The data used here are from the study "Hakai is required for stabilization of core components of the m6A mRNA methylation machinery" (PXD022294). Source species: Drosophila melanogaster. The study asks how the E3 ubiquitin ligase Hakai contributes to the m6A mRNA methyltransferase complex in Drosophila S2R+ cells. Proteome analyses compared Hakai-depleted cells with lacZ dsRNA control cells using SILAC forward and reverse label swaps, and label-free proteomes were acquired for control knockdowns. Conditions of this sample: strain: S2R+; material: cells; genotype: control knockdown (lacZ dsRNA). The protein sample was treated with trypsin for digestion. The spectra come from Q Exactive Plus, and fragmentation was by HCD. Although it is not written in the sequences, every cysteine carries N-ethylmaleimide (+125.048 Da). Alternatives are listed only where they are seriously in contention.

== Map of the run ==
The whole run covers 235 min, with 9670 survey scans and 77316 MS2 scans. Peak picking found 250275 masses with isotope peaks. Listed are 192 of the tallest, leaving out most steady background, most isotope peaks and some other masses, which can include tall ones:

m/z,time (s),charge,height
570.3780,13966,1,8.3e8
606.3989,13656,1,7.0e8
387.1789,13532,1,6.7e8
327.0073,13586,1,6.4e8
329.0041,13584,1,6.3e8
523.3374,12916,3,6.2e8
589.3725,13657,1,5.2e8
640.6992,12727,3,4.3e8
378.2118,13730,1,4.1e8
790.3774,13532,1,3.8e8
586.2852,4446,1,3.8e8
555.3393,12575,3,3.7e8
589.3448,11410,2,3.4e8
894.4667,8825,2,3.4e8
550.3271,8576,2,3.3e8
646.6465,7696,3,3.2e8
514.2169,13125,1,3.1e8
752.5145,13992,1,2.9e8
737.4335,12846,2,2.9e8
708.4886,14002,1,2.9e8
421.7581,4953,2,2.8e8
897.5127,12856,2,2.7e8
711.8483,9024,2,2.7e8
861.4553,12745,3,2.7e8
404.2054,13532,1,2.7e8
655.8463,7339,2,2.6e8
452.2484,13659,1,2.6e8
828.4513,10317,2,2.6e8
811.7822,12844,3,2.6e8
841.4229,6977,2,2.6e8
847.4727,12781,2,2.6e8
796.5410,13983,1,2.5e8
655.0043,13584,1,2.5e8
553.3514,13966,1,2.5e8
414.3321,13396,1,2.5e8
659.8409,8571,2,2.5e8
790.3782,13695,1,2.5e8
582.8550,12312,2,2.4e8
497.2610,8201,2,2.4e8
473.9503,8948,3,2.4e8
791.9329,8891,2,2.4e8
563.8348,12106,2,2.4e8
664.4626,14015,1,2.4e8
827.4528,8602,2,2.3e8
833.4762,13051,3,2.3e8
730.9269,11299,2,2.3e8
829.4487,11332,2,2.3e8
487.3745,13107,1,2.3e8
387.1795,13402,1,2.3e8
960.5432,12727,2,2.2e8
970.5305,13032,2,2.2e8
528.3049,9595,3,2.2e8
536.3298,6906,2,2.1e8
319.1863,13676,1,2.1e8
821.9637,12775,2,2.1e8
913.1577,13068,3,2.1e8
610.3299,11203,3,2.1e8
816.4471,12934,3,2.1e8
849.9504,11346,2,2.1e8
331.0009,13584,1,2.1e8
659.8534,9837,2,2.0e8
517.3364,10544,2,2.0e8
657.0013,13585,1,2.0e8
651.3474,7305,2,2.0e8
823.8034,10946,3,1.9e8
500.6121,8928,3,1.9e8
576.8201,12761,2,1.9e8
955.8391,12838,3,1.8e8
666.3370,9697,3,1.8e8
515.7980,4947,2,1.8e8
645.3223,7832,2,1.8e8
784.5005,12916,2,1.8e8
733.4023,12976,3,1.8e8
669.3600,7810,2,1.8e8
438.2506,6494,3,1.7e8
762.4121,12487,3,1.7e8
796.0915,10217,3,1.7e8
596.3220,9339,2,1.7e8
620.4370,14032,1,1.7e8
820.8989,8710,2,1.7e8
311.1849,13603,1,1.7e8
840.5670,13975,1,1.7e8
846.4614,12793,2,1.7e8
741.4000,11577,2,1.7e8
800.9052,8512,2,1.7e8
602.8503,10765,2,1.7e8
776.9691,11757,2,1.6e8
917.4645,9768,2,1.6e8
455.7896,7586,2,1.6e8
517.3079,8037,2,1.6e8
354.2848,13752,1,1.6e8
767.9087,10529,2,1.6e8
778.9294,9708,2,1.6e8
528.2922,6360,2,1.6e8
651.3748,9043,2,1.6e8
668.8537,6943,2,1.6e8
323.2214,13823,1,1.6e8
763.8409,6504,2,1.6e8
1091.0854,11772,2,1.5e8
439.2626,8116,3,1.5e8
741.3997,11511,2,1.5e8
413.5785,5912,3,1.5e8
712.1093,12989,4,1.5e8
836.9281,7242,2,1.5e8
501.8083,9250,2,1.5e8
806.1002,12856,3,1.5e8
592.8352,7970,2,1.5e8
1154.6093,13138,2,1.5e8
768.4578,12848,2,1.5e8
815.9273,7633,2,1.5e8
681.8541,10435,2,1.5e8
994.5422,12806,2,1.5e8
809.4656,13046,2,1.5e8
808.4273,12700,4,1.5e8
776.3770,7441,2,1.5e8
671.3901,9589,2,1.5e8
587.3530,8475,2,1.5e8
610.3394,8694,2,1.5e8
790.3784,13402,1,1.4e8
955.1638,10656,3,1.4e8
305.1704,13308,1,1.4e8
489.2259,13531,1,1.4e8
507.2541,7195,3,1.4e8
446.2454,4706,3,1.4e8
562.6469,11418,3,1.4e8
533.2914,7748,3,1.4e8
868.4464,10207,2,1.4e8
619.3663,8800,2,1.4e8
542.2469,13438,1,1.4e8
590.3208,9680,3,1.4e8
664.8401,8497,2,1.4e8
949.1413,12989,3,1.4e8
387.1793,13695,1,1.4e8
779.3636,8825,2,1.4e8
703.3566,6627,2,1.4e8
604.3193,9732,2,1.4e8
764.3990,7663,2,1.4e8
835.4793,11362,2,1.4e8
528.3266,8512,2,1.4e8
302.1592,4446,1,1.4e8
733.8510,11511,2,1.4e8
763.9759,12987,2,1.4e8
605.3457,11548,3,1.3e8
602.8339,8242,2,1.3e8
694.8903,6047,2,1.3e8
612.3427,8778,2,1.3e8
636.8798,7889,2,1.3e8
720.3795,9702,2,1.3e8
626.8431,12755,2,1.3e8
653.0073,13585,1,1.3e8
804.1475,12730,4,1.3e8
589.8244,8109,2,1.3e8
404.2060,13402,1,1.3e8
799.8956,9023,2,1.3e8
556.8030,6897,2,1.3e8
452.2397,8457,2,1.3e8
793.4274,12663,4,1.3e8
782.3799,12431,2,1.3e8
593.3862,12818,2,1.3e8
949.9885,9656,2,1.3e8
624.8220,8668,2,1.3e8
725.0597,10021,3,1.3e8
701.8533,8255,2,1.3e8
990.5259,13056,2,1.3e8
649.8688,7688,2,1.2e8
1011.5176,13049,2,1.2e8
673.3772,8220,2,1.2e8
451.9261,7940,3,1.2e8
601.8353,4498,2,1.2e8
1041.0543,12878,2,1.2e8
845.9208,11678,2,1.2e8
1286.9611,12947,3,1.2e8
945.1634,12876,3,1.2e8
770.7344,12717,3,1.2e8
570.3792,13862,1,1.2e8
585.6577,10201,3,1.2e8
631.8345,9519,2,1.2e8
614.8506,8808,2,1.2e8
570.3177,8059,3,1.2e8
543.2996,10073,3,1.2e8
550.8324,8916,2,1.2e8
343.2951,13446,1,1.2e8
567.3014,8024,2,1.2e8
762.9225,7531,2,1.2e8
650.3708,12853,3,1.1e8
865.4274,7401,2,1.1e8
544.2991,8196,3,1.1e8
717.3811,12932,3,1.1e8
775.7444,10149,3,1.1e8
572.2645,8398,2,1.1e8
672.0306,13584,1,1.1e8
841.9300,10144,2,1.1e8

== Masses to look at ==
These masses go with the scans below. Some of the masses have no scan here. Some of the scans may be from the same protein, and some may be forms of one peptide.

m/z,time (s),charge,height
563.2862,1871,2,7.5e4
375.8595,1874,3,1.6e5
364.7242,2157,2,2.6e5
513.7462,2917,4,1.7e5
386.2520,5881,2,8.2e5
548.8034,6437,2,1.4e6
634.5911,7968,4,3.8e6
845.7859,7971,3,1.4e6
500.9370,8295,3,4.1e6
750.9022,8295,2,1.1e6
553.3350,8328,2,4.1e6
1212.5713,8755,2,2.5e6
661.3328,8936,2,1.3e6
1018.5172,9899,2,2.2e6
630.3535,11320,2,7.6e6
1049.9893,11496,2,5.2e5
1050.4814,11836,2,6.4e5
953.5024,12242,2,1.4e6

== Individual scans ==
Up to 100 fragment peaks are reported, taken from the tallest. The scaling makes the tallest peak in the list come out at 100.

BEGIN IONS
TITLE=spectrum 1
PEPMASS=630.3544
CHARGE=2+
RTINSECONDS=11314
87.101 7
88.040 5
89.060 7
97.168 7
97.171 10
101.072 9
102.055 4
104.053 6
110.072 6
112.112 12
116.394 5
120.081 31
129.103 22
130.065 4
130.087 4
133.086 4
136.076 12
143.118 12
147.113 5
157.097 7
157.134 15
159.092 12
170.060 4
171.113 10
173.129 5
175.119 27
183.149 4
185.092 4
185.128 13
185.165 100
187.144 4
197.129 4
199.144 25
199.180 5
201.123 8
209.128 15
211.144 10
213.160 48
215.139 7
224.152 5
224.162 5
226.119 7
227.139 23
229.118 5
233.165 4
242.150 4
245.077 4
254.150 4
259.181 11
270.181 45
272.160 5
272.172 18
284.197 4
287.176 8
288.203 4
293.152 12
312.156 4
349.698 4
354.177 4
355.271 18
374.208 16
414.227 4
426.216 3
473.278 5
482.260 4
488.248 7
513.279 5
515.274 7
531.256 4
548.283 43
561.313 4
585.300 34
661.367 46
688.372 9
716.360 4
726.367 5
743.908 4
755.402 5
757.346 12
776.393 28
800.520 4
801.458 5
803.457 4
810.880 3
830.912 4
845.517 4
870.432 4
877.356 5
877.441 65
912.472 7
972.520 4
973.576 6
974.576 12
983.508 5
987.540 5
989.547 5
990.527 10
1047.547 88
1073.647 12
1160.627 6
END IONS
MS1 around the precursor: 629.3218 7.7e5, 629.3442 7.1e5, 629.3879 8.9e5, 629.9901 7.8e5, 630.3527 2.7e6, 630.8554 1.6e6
ID: VLGLTDLPFER
ID confidence: near certain
Protein: protein-tyrosine-phosphatase (Ptp4E-RC, F0JAM6)
Peak assignments: 185.165 a2, 1047.547 y9, 877.441 y7, 213.160 b2, 661.367 y5, 270.181 b3, 548.283 y4, 120.081 imm. F, 776.393 y6, 175.119 y1, 143.118 int. LG-CO, 171.113 int. LG, 211.144 int. LP, 990.527 y8, 201.123 int. DL-CO, 215.139 int. LT, 515.274 y9-H2O(2+), 1160.627 y10, 229.118 int. DL, 88.040 imm. D, 272.160 int. GLT, 531.256 y4-NH3, 102.055 imm. E, 284.197 int. LGL, 183.149 int. LP-CO, 254.150 int. GLT-H2O, 972.520 y8-H2O, 187.144 int. LT-CO, 197.129 int. LT-H2O

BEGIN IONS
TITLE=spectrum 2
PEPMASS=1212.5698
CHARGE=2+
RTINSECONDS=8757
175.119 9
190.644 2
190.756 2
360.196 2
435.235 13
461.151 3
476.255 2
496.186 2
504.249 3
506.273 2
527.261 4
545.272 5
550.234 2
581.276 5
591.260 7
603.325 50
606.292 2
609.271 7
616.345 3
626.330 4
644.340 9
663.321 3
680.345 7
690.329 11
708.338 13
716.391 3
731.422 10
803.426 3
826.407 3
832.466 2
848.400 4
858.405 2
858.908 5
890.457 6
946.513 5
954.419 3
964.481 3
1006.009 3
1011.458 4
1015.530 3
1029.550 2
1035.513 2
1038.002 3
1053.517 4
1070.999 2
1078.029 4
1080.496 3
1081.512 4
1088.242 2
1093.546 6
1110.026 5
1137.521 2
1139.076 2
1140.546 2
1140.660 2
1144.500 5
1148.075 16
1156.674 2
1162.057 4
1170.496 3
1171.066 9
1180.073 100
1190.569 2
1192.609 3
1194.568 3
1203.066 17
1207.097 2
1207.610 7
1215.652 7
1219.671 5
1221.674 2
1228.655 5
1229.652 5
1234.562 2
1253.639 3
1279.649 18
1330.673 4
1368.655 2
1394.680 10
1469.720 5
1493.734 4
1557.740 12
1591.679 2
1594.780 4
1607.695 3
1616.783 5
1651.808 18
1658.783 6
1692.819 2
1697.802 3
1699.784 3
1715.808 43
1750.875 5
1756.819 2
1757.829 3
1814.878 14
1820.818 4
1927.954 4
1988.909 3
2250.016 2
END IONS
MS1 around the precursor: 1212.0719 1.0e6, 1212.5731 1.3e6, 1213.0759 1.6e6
ID: AFTDEDKFTDTVYSSPITTER selected as M+1
ID confidence: very likely
Protein: protein-tyrosine-phosphatase (Ptp4E-RC, F0JAM6)
Peak assignments: 1203.066 p-H2O(2+), 175.119 y1, 890.457 y8, 1616.783 y14, 1469.720 y13, 1053.517 y9, 716.391 y6, 1253.639 y11, 1170.496 b10, 803.426 y7, 954.419 b8, 1035.513 y9-H2O, 1368.655 y12

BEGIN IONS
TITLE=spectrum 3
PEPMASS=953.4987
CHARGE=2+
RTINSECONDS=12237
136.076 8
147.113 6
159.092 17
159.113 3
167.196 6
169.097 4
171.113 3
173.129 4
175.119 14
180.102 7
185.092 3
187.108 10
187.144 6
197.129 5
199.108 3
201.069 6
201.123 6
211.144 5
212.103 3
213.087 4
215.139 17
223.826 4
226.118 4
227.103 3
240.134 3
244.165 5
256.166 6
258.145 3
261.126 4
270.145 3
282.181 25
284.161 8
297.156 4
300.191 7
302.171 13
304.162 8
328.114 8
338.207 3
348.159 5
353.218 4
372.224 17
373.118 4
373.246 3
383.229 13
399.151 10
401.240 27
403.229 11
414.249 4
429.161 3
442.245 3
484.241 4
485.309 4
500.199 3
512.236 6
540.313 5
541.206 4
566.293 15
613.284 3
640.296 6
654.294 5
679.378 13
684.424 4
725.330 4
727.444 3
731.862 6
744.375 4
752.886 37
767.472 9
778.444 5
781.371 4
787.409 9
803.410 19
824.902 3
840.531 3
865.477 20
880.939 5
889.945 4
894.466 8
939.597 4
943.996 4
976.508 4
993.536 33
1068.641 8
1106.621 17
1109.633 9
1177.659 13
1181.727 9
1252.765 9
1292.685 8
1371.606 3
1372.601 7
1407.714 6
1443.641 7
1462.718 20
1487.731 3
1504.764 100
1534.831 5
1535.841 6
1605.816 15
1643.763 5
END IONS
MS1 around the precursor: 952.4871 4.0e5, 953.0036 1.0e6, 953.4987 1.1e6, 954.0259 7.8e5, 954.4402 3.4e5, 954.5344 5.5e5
ID: VSITPDDAIQSVLYVER selected as M+1
ID confidence: near certain
Protein: protein-tyrosine-phosphatase (Ptp4E-RC, F0JAM6)
Peak assignments: 1504.764 y13, 752.886 y13(2+), 993.536 y8, 401.240 b4, 282.181 b3-H2O, 865.477 y7, 803.410 y14(2+), 1106.621 y9, 215.139 int. IT, 1605.816 y14, 566.293 y4, 175.119 y1, 302.171 int. SIT, 383.229 b4-H2O, 679.378 y5, 1177.659 y10, 403.229 y3, 399.151 int. PDDA, 187.108 b2, 328.114 int. PDD, 304.162 y2, 284.161 int. SIT-H2O, 1292.685 y11, 136.076 imm. Y, 300.191 b3, 640.296 int. PDDAIQ, 201.123 int. SI, 512.236 int. PDDAI, 1407.714 y12, 187.144 int. IT-CO, 197.129 int. IT-H2O, 778.444 y6, 781.371 b8-H2O, 213.087 int. PD, 173.129 int. SI-CO, 744.375 y13-NH3(2+), 169.097 b2-H2O, 943.996 p-H2O(2+), 976.508 y8-NH3, 159.113 a2, 373.246 a4, 429.161 int. TPDD, 1487.731 y13-NH3, 199.108 int. TP, 185.092 int. PD-CO, 171.113 int. TP-CO

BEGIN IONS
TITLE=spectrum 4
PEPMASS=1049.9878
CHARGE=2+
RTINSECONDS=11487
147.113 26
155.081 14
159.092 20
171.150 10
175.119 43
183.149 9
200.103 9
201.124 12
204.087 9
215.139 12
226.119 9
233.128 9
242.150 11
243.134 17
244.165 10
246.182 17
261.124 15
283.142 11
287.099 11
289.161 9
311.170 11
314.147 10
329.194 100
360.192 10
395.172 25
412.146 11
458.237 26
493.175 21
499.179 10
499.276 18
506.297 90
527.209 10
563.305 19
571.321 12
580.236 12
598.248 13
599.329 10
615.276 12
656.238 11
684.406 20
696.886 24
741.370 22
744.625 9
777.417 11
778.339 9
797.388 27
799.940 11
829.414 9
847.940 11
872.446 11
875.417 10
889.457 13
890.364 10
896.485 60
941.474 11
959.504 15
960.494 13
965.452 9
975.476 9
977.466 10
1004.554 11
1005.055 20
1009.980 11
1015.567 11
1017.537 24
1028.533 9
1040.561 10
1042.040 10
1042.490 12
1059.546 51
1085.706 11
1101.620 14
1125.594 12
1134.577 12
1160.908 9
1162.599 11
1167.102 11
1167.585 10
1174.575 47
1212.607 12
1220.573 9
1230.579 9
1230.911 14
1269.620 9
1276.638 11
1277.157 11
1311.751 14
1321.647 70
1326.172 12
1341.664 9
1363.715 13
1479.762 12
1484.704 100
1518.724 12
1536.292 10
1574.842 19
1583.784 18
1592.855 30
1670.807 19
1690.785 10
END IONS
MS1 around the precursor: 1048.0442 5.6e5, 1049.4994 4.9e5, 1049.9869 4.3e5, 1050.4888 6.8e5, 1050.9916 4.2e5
ID: AANGDSVYFDYPDILEPGR
ID confidence: near certain
Protein: protein-tyrosine-phosphatase (Ptp4E-RC, F0JAM6)
Peak assignments: 329.194 y3, 1484.704 y12, 1321.647 y11, 896.485 y8, 1059.546 y9, 1174.575 y10, 175.119 y1, 458.237 y4, 684.406 y6, 1670.807 y14, 1583.784 y13, 598.248 b7-NH3, 571.321 y5, 615.276 b7, 287.099 int. NGD, 412.146 b5-NH3, 499.179 b6-NH3, 314.147 b4, 778.339 b8

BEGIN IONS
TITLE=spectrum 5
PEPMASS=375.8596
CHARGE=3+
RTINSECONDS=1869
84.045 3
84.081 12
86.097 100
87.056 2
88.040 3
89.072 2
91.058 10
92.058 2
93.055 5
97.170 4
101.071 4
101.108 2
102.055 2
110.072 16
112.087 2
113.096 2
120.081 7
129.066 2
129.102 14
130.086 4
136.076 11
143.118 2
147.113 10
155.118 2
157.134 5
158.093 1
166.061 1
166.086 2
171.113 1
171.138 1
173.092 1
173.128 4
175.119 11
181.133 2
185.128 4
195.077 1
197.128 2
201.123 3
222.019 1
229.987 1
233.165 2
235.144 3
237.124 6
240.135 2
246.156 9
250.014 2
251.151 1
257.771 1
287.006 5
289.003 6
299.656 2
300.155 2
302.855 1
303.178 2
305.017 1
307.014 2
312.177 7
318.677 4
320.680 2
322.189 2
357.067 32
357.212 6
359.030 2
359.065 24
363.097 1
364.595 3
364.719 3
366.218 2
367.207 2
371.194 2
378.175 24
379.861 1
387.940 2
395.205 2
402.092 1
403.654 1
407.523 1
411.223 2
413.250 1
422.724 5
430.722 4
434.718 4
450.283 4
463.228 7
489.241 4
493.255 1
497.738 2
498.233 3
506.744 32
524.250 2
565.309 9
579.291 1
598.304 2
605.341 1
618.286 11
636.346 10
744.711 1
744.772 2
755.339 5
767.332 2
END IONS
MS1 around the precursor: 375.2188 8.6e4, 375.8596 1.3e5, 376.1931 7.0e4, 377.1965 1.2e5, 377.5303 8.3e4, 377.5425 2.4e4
ID: ISGLHENEAR
ID confidence: near certain
Protein: protein-tyrosine-phosphatase (Ptp4E-RC, F0JAM6)
Peak assignments: 86.097 imm. L/I, 506.744 y9(2+), 378.175 y6(2+), 110.072 imm. H, 175.119 y1, 618.286 y5, 246.156 y2, 463.228 y8(2+), 755.339 y6, 434.718 y7(2+), 173.128 a2, 489.241 y4, 201.123 b2, 84.045 imm. E-H2O, 498.233 y9-NH3(2+), 102.055 imm. E, 143.118 int. GL-CO, 87.056 imm. N, 395.205 int. SGLH, 112.087 imm. R-NH3, 240.135 b3-H2O, 497.738 y9-H2O(2+), 158.093 y1-NH3, 251.151 int. LH, 171.113 int. GL

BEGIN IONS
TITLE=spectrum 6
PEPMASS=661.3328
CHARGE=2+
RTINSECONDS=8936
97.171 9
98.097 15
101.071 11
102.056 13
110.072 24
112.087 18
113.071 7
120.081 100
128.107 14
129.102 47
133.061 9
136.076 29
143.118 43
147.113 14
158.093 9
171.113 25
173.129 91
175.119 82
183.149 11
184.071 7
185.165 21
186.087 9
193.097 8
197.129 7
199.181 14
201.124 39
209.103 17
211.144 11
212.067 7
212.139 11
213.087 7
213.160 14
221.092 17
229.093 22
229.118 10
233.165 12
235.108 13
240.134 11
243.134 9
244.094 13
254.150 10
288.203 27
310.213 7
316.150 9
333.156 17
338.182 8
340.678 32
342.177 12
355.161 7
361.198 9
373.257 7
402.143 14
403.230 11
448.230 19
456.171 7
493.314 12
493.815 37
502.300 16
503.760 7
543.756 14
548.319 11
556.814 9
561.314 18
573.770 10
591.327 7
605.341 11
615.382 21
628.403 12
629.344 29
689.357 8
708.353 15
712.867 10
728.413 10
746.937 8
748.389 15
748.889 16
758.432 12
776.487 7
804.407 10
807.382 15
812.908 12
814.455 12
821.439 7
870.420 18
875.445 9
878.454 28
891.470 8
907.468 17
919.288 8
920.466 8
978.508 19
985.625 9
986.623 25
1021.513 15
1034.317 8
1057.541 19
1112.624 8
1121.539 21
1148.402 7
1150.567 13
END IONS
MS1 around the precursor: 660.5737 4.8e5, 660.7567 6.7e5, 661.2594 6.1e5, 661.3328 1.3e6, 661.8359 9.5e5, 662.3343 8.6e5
ID: SIDQGLM(ox)LSWR
ID confidence: near certain
Protein: protein-tyrosine-phosphatase (Ptp4E-RC, F0JAM6)
Peak assignments: 173.129 a2, 175.119 y1, 201.124 b2, 878.454 y7, 1121.539 y9, 448.230 y3, 1057.541 y9-CH4SO, 561.314 y4, 112.087 imm. R-NH3, 708.353 y5, 814.455 y7-CH4SO, 101.071 imm. Q, 804.407 y6-NH3, 361.198 y2, 316.150 b3, 158.093 y1-NH3, 821.439 y6, 503.760 y8(2+)

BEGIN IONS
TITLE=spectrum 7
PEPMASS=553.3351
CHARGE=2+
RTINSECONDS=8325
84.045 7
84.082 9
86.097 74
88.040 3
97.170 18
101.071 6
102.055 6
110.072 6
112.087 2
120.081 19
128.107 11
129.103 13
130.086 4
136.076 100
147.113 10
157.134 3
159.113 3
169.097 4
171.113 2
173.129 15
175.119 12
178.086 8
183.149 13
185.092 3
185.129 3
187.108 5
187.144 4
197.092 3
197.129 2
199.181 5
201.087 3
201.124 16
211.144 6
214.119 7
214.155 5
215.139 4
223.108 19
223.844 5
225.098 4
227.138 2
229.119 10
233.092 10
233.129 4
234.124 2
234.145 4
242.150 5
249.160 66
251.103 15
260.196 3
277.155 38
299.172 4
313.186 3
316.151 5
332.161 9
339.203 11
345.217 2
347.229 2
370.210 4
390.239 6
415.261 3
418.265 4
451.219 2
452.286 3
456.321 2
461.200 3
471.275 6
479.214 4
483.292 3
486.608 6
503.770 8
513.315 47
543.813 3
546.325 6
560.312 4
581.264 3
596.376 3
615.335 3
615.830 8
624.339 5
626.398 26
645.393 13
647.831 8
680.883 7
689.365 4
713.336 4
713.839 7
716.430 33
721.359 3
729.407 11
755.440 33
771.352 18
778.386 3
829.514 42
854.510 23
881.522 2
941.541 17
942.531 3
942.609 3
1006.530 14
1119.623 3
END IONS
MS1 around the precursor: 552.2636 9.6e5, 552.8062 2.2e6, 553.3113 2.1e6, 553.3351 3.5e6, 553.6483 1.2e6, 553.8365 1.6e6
ID: YLIAVQALSK
ID confidence: near certain
Protein: protein-tyrosine-phosphatase (Ptp4E-RC, F0JAM6)
Peak assignments: 136.076 imm. Y, 86.097 imm. L/I, 249.160 a2, 829.514 y8, 277.155 b2, 716.430 y7, 854.510 b8-H2O, 941.541 b9-H2O, 201.124 int. LS, 173.129 int. LS-CO, 129.103 y1-H2O, 645.393 y6, 147.113 y1, 84.082 imm. K-NH3, 84.045 imm. Q-NH3, 101.071 imm. Q, 390.239 b3, 546.325 y5, 299.172 int. AVQ, 370.210 int. AVQA, 130.086 y1-NH3, 234.145 y2, 418.265 y4, 157.134 int. IA-CO, 185.129 int. IA, 415.261 y8(2+), 313.186 int. QAL, 942.531 b9-NH3, 171.113 int. AV, 347.229 y3
Probable co-eluting peptide: YSVELPQLR [z=2] - 175.119 y1, 251.103 b2, 479.214 b4, 513.315 y4, 626.398 y5, 755.440 y6

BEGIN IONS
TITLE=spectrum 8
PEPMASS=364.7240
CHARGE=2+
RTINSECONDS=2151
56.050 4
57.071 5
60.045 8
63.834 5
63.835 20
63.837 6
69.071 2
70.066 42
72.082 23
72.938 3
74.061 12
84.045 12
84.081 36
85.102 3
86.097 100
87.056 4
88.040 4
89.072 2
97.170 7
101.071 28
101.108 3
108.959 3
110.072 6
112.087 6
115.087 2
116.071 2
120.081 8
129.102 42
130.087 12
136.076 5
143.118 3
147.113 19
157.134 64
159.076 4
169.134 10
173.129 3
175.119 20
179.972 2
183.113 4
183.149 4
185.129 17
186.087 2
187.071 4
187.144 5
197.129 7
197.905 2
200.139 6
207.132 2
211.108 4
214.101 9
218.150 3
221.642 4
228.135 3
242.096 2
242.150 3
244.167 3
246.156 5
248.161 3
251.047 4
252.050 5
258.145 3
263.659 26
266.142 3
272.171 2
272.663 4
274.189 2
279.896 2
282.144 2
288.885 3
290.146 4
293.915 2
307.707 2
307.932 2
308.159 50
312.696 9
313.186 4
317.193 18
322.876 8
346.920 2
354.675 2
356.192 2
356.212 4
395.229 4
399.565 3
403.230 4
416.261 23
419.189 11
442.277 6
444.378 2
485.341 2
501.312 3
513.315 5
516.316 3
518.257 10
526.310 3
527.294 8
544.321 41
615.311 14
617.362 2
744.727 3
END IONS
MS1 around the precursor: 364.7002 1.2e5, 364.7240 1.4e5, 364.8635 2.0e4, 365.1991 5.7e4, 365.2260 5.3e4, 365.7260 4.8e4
ID: AIQVAAR
ID confidence: likely
Protein: protein-tyrosine-phosphatase (Ptp4E-RC, F0JAM6), if the peptide is right
Peak assignments: 86.097 imm. L/I, 157.134 a2, 544.321 y5, 101.071 imm. Q, 416.261 y4, 72.082 imm. V, 175.119 y1, 317.193 y3, 185.129 b2, 84.045 imm. Q-NH3, 527.294 y5-NH3, 112.087 imm. R-NH3, 246.156 y2, 356.212 p-NH3(2+), 395.229 b4-NH3, 313.186 b3, 272.663 y5(2+), 242.150 int. VAA

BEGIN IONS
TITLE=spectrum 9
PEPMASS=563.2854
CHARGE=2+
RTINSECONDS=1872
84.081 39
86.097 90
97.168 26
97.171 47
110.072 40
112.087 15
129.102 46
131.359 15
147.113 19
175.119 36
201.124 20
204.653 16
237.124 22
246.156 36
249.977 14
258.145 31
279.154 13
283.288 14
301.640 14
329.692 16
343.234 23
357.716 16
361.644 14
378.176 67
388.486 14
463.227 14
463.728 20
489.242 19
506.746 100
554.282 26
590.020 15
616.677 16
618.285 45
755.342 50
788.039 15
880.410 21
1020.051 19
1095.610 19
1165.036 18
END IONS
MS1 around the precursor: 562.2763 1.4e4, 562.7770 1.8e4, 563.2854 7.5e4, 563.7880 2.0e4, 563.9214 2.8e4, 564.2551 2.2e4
The same neutral mass as scan 5, at another charge and at about the same time. Recurring here: that scan's y1, y2, y4, y5, y6, y6(2+), y8(2+) and y9(2+).
ID: ISGLHENEAR
ID confidence: near certain
Protein: protein-tyrosine-phosphatase (Ptp4E-RC, F0JAM6)
Peak assignments: 506.746 y9(2+), 86.097 imm. L/I, 378.176 y6(2+), 755.342 y6, 618.285 y5, 110.072 imm. H, 246.156 y2, 175.119 y1, 258.145 b3, 554.282 p-H2O(2+), 880.410 b8, 201.124 b2, 489.242 y4, 112.087 imm. R-NH3, 463.227 y8(2+)

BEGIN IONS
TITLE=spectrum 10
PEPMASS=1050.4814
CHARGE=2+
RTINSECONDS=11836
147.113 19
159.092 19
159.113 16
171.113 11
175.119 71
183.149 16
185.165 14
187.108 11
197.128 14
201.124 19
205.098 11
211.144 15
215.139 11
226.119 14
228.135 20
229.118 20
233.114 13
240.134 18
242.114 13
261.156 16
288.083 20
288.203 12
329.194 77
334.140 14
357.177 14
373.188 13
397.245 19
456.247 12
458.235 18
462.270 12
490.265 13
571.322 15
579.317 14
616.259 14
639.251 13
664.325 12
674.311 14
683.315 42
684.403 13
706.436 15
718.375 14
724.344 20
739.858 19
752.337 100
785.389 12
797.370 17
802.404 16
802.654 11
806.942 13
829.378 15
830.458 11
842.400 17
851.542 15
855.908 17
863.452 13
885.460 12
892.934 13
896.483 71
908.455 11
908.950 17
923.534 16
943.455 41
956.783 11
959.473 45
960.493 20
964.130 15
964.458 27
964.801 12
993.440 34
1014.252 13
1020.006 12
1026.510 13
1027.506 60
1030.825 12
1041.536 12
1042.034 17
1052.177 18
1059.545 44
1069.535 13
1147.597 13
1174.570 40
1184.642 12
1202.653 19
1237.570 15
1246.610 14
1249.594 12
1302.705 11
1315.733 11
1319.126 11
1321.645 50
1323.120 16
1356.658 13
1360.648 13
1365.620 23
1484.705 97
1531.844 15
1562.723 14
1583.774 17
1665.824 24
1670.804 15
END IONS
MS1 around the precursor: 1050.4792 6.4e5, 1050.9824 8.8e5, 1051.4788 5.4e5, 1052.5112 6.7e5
Relative to scan 4, the neutral mass is about 0.99 Da heavier. Shared peaks include that scan's y6, y8, y9, y10, y11, y12, y13 and y14. Moved by the same mass: scan 4's b7 to 616.259.
ID: AAN(deam)GDSVYFDYPDILEPGR
ID confidence: very likely
Protein: protein-tyrosine-phosphatase (Ptp4E-RC, F0JAM6)
Peak assignments: 1484.705 y12, 329.194 y3, 175.119 y1, 896.483 y8, 1321.645 y11, 1059.545 y9, 1174.570 y10, 288.083 int. N(deam)GD, 458.235 y4, 1583.774 y13, 571.322 y5, 1670.804 y14, 616.259 b7, 684.403 y6, 1041.536 y9-H2O

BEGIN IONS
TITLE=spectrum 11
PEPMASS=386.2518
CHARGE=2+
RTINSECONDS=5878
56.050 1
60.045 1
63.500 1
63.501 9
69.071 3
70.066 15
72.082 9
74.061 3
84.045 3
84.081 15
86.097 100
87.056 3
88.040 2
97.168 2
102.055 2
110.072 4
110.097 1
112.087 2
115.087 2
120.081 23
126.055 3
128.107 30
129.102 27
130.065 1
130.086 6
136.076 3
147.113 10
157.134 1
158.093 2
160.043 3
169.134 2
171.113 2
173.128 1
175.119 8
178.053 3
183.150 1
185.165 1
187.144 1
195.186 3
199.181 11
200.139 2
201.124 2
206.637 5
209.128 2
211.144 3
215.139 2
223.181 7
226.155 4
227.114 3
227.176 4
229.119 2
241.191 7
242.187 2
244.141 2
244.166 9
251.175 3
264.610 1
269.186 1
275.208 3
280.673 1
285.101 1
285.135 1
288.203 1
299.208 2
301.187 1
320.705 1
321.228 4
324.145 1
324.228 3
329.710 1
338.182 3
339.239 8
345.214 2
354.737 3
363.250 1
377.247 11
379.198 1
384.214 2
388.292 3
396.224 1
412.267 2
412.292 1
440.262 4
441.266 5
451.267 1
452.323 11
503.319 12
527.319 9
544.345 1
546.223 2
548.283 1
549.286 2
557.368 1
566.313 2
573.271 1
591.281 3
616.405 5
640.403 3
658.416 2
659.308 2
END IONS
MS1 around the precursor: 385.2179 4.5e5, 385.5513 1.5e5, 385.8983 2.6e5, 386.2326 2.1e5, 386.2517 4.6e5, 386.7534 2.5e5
ID: unidentified

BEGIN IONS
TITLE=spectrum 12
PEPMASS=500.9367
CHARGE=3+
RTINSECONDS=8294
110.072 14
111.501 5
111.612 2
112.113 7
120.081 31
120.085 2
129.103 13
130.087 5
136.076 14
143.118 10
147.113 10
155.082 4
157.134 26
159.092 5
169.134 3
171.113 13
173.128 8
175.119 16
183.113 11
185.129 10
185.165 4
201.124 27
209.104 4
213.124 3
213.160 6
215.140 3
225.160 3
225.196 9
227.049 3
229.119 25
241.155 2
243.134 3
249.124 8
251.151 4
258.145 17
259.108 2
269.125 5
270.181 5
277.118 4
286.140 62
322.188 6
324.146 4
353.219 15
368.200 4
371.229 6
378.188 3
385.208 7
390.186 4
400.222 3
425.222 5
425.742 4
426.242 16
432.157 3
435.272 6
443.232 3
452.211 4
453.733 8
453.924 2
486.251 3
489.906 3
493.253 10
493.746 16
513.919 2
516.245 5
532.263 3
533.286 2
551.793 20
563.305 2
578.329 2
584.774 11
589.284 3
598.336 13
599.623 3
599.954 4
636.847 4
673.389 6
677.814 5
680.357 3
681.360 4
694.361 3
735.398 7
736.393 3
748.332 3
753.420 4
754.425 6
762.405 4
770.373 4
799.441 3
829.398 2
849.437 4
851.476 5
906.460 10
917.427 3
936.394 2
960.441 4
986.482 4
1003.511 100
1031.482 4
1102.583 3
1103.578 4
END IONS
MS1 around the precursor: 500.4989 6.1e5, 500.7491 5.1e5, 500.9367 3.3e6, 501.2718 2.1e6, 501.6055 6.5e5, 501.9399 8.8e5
ID: IDGLVPGNHYIFR
ID confidence: near certain
Protein: protein-tyrosine-phosphatase (Ptp4E-RC, F0JAM6)
Peak assignments: 1003.511 y8, 286.140 b3, 120.081 imm. F, 201.124 a2, 229.119 b2, 551.793 y9(2+), 258.145 a3, 493.746 y8-NH3(2+), 175.119 y1, 110.072 imm. H, 136.076 imm. Y, 171.113 int. GL, 598.336 y4, 143.118 int. GL-CO, 906.460 y7, 453.733 y7(2+), 735.398 y5, 385.208 int. DGLV, 213.160 int. LV, 435.272 y3, 322.188 y2, 270.181 int. GLV, 269.125 int. PGN, 425.222 y6(2+), 986.482 y8-NH3, 185.165 int. LV-CO, 849.437 y6, 155.082 int. PG, 636.847 y11(2+), 368.200 y5(2+), 1103.578 y9 13C, 443.232 b9-H2O(2+), 1102.583 y9, 694.361 y12(2+)

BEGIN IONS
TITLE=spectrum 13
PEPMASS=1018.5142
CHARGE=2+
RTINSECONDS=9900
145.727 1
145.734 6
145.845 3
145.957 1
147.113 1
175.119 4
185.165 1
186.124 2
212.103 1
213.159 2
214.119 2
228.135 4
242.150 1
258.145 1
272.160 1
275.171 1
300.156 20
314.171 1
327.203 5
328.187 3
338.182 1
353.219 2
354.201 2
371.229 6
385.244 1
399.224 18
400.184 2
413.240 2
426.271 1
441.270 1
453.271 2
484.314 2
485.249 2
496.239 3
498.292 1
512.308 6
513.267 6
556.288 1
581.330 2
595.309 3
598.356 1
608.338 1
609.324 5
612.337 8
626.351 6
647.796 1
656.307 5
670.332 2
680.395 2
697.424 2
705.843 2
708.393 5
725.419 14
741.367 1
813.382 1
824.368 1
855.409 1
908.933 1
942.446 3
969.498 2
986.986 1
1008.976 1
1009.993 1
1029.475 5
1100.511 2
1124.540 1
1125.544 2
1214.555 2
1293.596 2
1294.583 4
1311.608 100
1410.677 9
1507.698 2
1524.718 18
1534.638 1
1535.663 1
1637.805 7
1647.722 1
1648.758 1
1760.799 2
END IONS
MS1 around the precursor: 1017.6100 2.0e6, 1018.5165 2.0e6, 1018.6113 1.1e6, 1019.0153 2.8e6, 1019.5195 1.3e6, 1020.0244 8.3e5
ID: ADLVINVPNASSNANAFYR
ID confidence: near certain
Protein: protein-tyrosine-phosphatase (Ptp4E-RC, F0JAM6)
Peak assignments: 1311.608 y12, 300.156 b3, 1524.718 y14, 399.224 b4, 725.419 b7, 1410.677 y13, 1637.805 y15, 626.351 b6, 512.308 b5, 371.229 a4, 609.324 b6-NH3, 656.307 y12(2+), 327.203 int. VIN, 708.393 b7-NH3, 1029.475 y9, 1294.583 y12-NH3, 228.135 int. IN, 175.119 y1, 328.187 int. DLV, 942.446 y8, 1214.555 y11, 705.843 y13(2+), 213.159 int. LV, 214.119 int. NV, 484.314 a5, 670.332 y5, 485.249 y3, 186.124 int. NV-CO, 1100.511 y10, 1507.698 y14-NH3, 697.424 a7, 1293.596 y12-H2O, 272.160 a3, 855.409 y7, 441.270 int. DLVI, 608.338 b6-H2O, 338.182 y2, 426.271 int. VINV, 1009.993 p-NH3(2+), 185.165 int. LV-CO, 647.796 y12-NH3(2+), 741.367 y6, 212.103 int. PN, 556.288 y4, 598.356 a6

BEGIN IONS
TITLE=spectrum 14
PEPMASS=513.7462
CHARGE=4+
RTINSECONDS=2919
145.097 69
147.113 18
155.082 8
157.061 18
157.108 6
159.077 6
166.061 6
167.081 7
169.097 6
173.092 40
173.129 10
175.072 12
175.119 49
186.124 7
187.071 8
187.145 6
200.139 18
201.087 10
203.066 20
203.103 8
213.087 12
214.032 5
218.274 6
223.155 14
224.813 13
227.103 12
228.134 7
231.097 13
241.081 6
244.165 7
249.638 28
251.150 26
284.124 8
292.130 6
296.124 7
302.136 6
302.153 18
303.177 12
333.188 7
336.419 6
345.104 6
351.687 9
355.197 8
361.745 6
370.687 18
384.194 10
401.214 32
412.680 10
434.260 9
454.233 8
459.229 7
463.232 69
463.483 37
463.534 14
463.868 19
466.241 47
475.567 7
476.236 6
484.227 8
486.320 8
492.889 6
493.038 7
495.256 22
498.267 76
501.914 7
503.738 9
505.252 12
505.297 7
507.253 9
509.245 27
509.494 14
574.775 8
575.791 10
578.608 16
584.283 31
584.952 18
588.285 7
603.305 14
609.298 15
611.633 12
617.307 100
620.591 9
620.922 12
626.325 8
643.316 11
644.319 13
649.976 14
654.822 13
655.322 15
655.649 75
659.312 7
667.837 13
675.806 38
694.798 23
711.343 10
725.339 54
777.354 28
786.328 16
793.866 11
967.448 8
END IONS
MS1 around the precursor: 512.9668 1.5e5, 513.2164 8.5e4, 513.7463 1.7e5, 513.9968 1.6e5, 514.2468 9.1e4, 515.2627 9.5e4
ID: SDVNSRQDRYEVHYQR
ID confidence: near certain
Protein: protein-tyrosine-phosphatase (Ptp4E-RC, F0JAM6)
Peak assignments: 617.307 y14(3+), 655.649 y15(3+), 463.232 y14(4+), 725.339 b12(2+), 175.119 y1, 466.241 y3, 675.806 b11(2+), 463.483 y14(4+) 13C, 584.283 y13(3+), 509.245 p-H2O(4+), 203.066 b2, 302.153 y4(2+), 509.494 p-NH3(4+), 603.305 y4, 175.072 a2, 303.177 y2, 793.866 b13(2+), 575.791 y8(2+), 384.194 y8(3+), 351.687 y5(2+), 284.124 b3-H2O, 659.312 b6, 157.108 y1-H2O, 302.136 b3

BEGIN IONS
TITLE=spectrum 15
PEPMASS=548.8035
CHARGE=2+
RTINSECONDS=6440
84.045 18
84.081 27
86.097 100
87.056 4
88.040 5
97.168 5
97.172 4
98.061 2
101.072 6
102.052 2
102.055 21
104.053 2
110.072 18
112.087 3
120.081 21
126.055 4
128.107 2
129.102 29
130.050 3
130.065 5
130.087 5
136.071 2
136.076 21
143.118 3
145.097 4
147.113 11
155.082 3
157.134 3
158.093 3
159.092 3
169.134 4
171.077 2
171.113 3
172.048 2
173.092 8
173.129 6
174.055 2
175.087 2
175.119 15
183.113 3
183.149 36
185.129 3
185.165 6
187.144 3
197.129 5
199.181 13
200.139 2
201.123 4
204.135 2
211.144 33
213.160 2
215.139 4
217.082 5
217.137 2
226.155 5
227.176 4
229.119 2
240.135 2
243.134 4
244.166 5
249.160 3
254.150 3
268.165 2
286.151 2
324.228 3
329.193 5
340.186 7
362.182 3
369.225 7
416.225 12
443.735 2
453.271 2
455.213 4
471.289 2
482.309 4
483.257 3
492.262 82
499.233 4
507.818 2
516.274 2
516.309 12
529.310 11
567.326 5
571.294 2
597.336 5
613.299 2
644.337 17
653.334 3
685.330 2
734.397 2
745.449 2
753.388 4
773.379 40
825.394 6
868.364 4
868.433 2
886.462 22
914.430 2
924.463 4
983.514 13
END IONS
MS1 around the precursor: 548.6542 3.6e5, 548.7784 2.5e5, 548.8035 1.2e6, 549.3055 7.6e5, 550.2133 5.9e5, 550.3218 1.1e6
ID: IPIEDLSPGR
ID confidence: near certain
Protein: protein-tyrosine-phosphatase (Ptp4E-RC, F0JAM6)
Peak assignments: 86.097 imm. L/I, 492.262 y9(2+), 773.379 y7, 183.149 a2, 211.144 b2, 886.462 y8, 102.055 imm. E, 84.045 imm. E-H2O, 644.337 y6, 175.119 y1, 983.514 y9, 416.225 y4, 529.310 y5, 340.186 int. PIE, 173.129 int. LS-CO, 329.193 y3, 88.040 imm. D, 455.213 int. PIED, 243.134 int. IE, 201.123 int. LS, 215.139 int. IE-CO, 324.228 b3, 155.082 int. PG, 483.257 y9-H2O(2+), 112.087 imm. R-NH3, 158.093 y1-NH3, 183.113 int. LS-H2O, 443.735 y8(2+), 229.119 int. DL, 453.271 b4

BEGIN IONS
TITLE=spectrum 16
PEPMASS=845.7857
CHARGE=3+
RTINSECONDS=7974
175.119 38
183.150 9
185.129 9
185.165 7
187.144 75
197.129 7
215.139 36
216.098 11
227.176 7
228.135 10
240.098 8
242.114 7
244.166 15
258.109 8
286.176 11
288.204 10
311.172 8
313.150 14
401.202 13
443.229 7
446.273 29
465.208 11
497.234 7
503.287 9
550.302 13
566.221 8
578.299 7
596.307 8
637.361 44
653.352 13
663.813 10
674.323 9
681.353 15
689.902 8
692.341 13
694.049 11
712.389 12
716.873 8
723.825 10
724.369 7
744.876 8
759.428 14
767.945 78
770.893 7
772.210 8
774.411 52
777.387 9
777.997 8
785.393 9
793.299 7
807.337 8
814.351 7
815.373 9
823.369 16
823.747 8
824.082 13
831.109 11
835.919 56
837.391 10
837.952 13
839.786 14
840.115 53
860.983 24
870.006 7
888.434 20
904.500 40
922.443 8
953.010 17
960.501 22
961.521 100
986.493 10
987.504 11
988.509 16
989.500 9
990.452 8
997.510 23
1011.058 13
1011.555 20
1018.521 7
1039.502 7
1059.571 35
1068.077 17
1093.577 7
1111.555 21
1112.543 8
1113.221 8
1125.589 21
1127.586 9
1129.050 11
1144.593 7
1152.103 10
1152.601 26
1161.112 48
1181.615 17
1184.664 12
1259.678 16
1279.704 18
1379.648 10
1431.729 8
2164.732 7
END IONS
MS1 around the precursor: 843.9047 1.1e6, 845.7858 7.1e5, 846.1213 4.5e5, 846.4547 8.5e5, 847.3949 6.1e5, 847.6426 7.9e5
ID: TIADNVNSWPASGEVTLRPRPVR
ID confidence: very likely
Protein: protein-tyrosine-phosphatase (Ptp4E-RC, F0JAM6)
Peak assignments: 961.521 y17(2+), 767.945 y14(2+), 187.144 a2, 840.115 p-NH3(3+), 774.411 y21(3+), 1161.112 y21(2+), 904.500 y16(2+), 175.119 y1, 215.139 b2, 1059.571 y19-NH3(2+), 1152.601 y21-NH3(2+), 860.983 y15(2+), 1125.589 y20(2+), 1011.555 y18(2+) 13C, 953.010 y17-NH3(2+), 1068.077 y19(2+), 759.428 y14-NH3(2+), 839.786 p-H2O(3+), 313.150 int. PASG, 401.202 b4, 1011.058 y18(2+), 286.176 b3, 216.098 int. ASG, 1152.103 y21-H2O(2+), 185.129 int. IA, 596.307 b6-H2O, 197.129 b2-H2O, 497.234 b5-H2O

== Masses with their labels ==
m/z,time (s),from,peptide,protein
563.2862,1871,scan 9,ISGLHENEAR,Ptp4E-RC
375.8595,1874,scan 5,ISGLHENEAR,Ptp4E-RC
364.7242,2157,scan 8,AIQVAAR (uncertain),"Ptp4E-RC, if the peptide is right"
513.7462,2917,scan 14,SDVNSRQDRYEVHYQR,Ptp4E-RC
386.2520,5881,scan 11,unknown,-
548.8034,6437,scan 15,IPIEDLSPGR,Ptp4E-RC
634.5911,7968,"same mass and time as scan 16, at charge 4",TIADNVNSWPASGEVTLRPRPVR,Ptp4E-RC
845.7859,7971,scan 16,TIADNVNSWPASGEVTLRPRPVR,Ptp4E-RC
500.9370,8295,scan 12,IDGLVPGNHYIFR,Ptp4E-RC
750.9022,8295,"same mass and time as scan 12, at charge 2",IDGLVPGNHYIFR,Ptp4E-RC
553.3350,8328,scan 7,YLIAVQALSK,Ptp4E-RC
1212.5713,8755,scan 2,AFTDEDKFTDTVYSSPITTER selected as M+1,Ptp4E-RC
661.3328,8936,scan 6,SIDQGLM(ox)LSWR,Ptp4E-RC
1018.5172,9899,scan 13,ADLVINVPNASSNANAFYR,Ptp4E-RC
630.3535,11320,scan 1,VLGLTDLPFER,Ptp4E-RC
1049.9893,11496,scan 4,AANGDSVYFDYPDILEPGR,Ptp4E-RC
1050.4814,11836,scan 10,AAN(deam)GDSVYFDYPDILEPGR,Ptp4E-RC
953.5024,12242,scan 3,VSITPDDAIQSVLYVER selected as M+1,Ptp4E-RC

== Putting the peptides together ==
- Scans 1, 2, 3, 4, 5, 6, 7, 9, 10, 12, 13, 14, 15 and 16: 12 peptides of protein-tyrosine-phosphatase (Ptp4E-RC, F0JAM6). These scans cover residues 3-21, 117-127, 209-225, 321-339, 347-369, 440-449, 474-500, 596-605, 700-709, 999-1011 and 1161-1181 of its 1183 residues. Scan 8 may belong here too.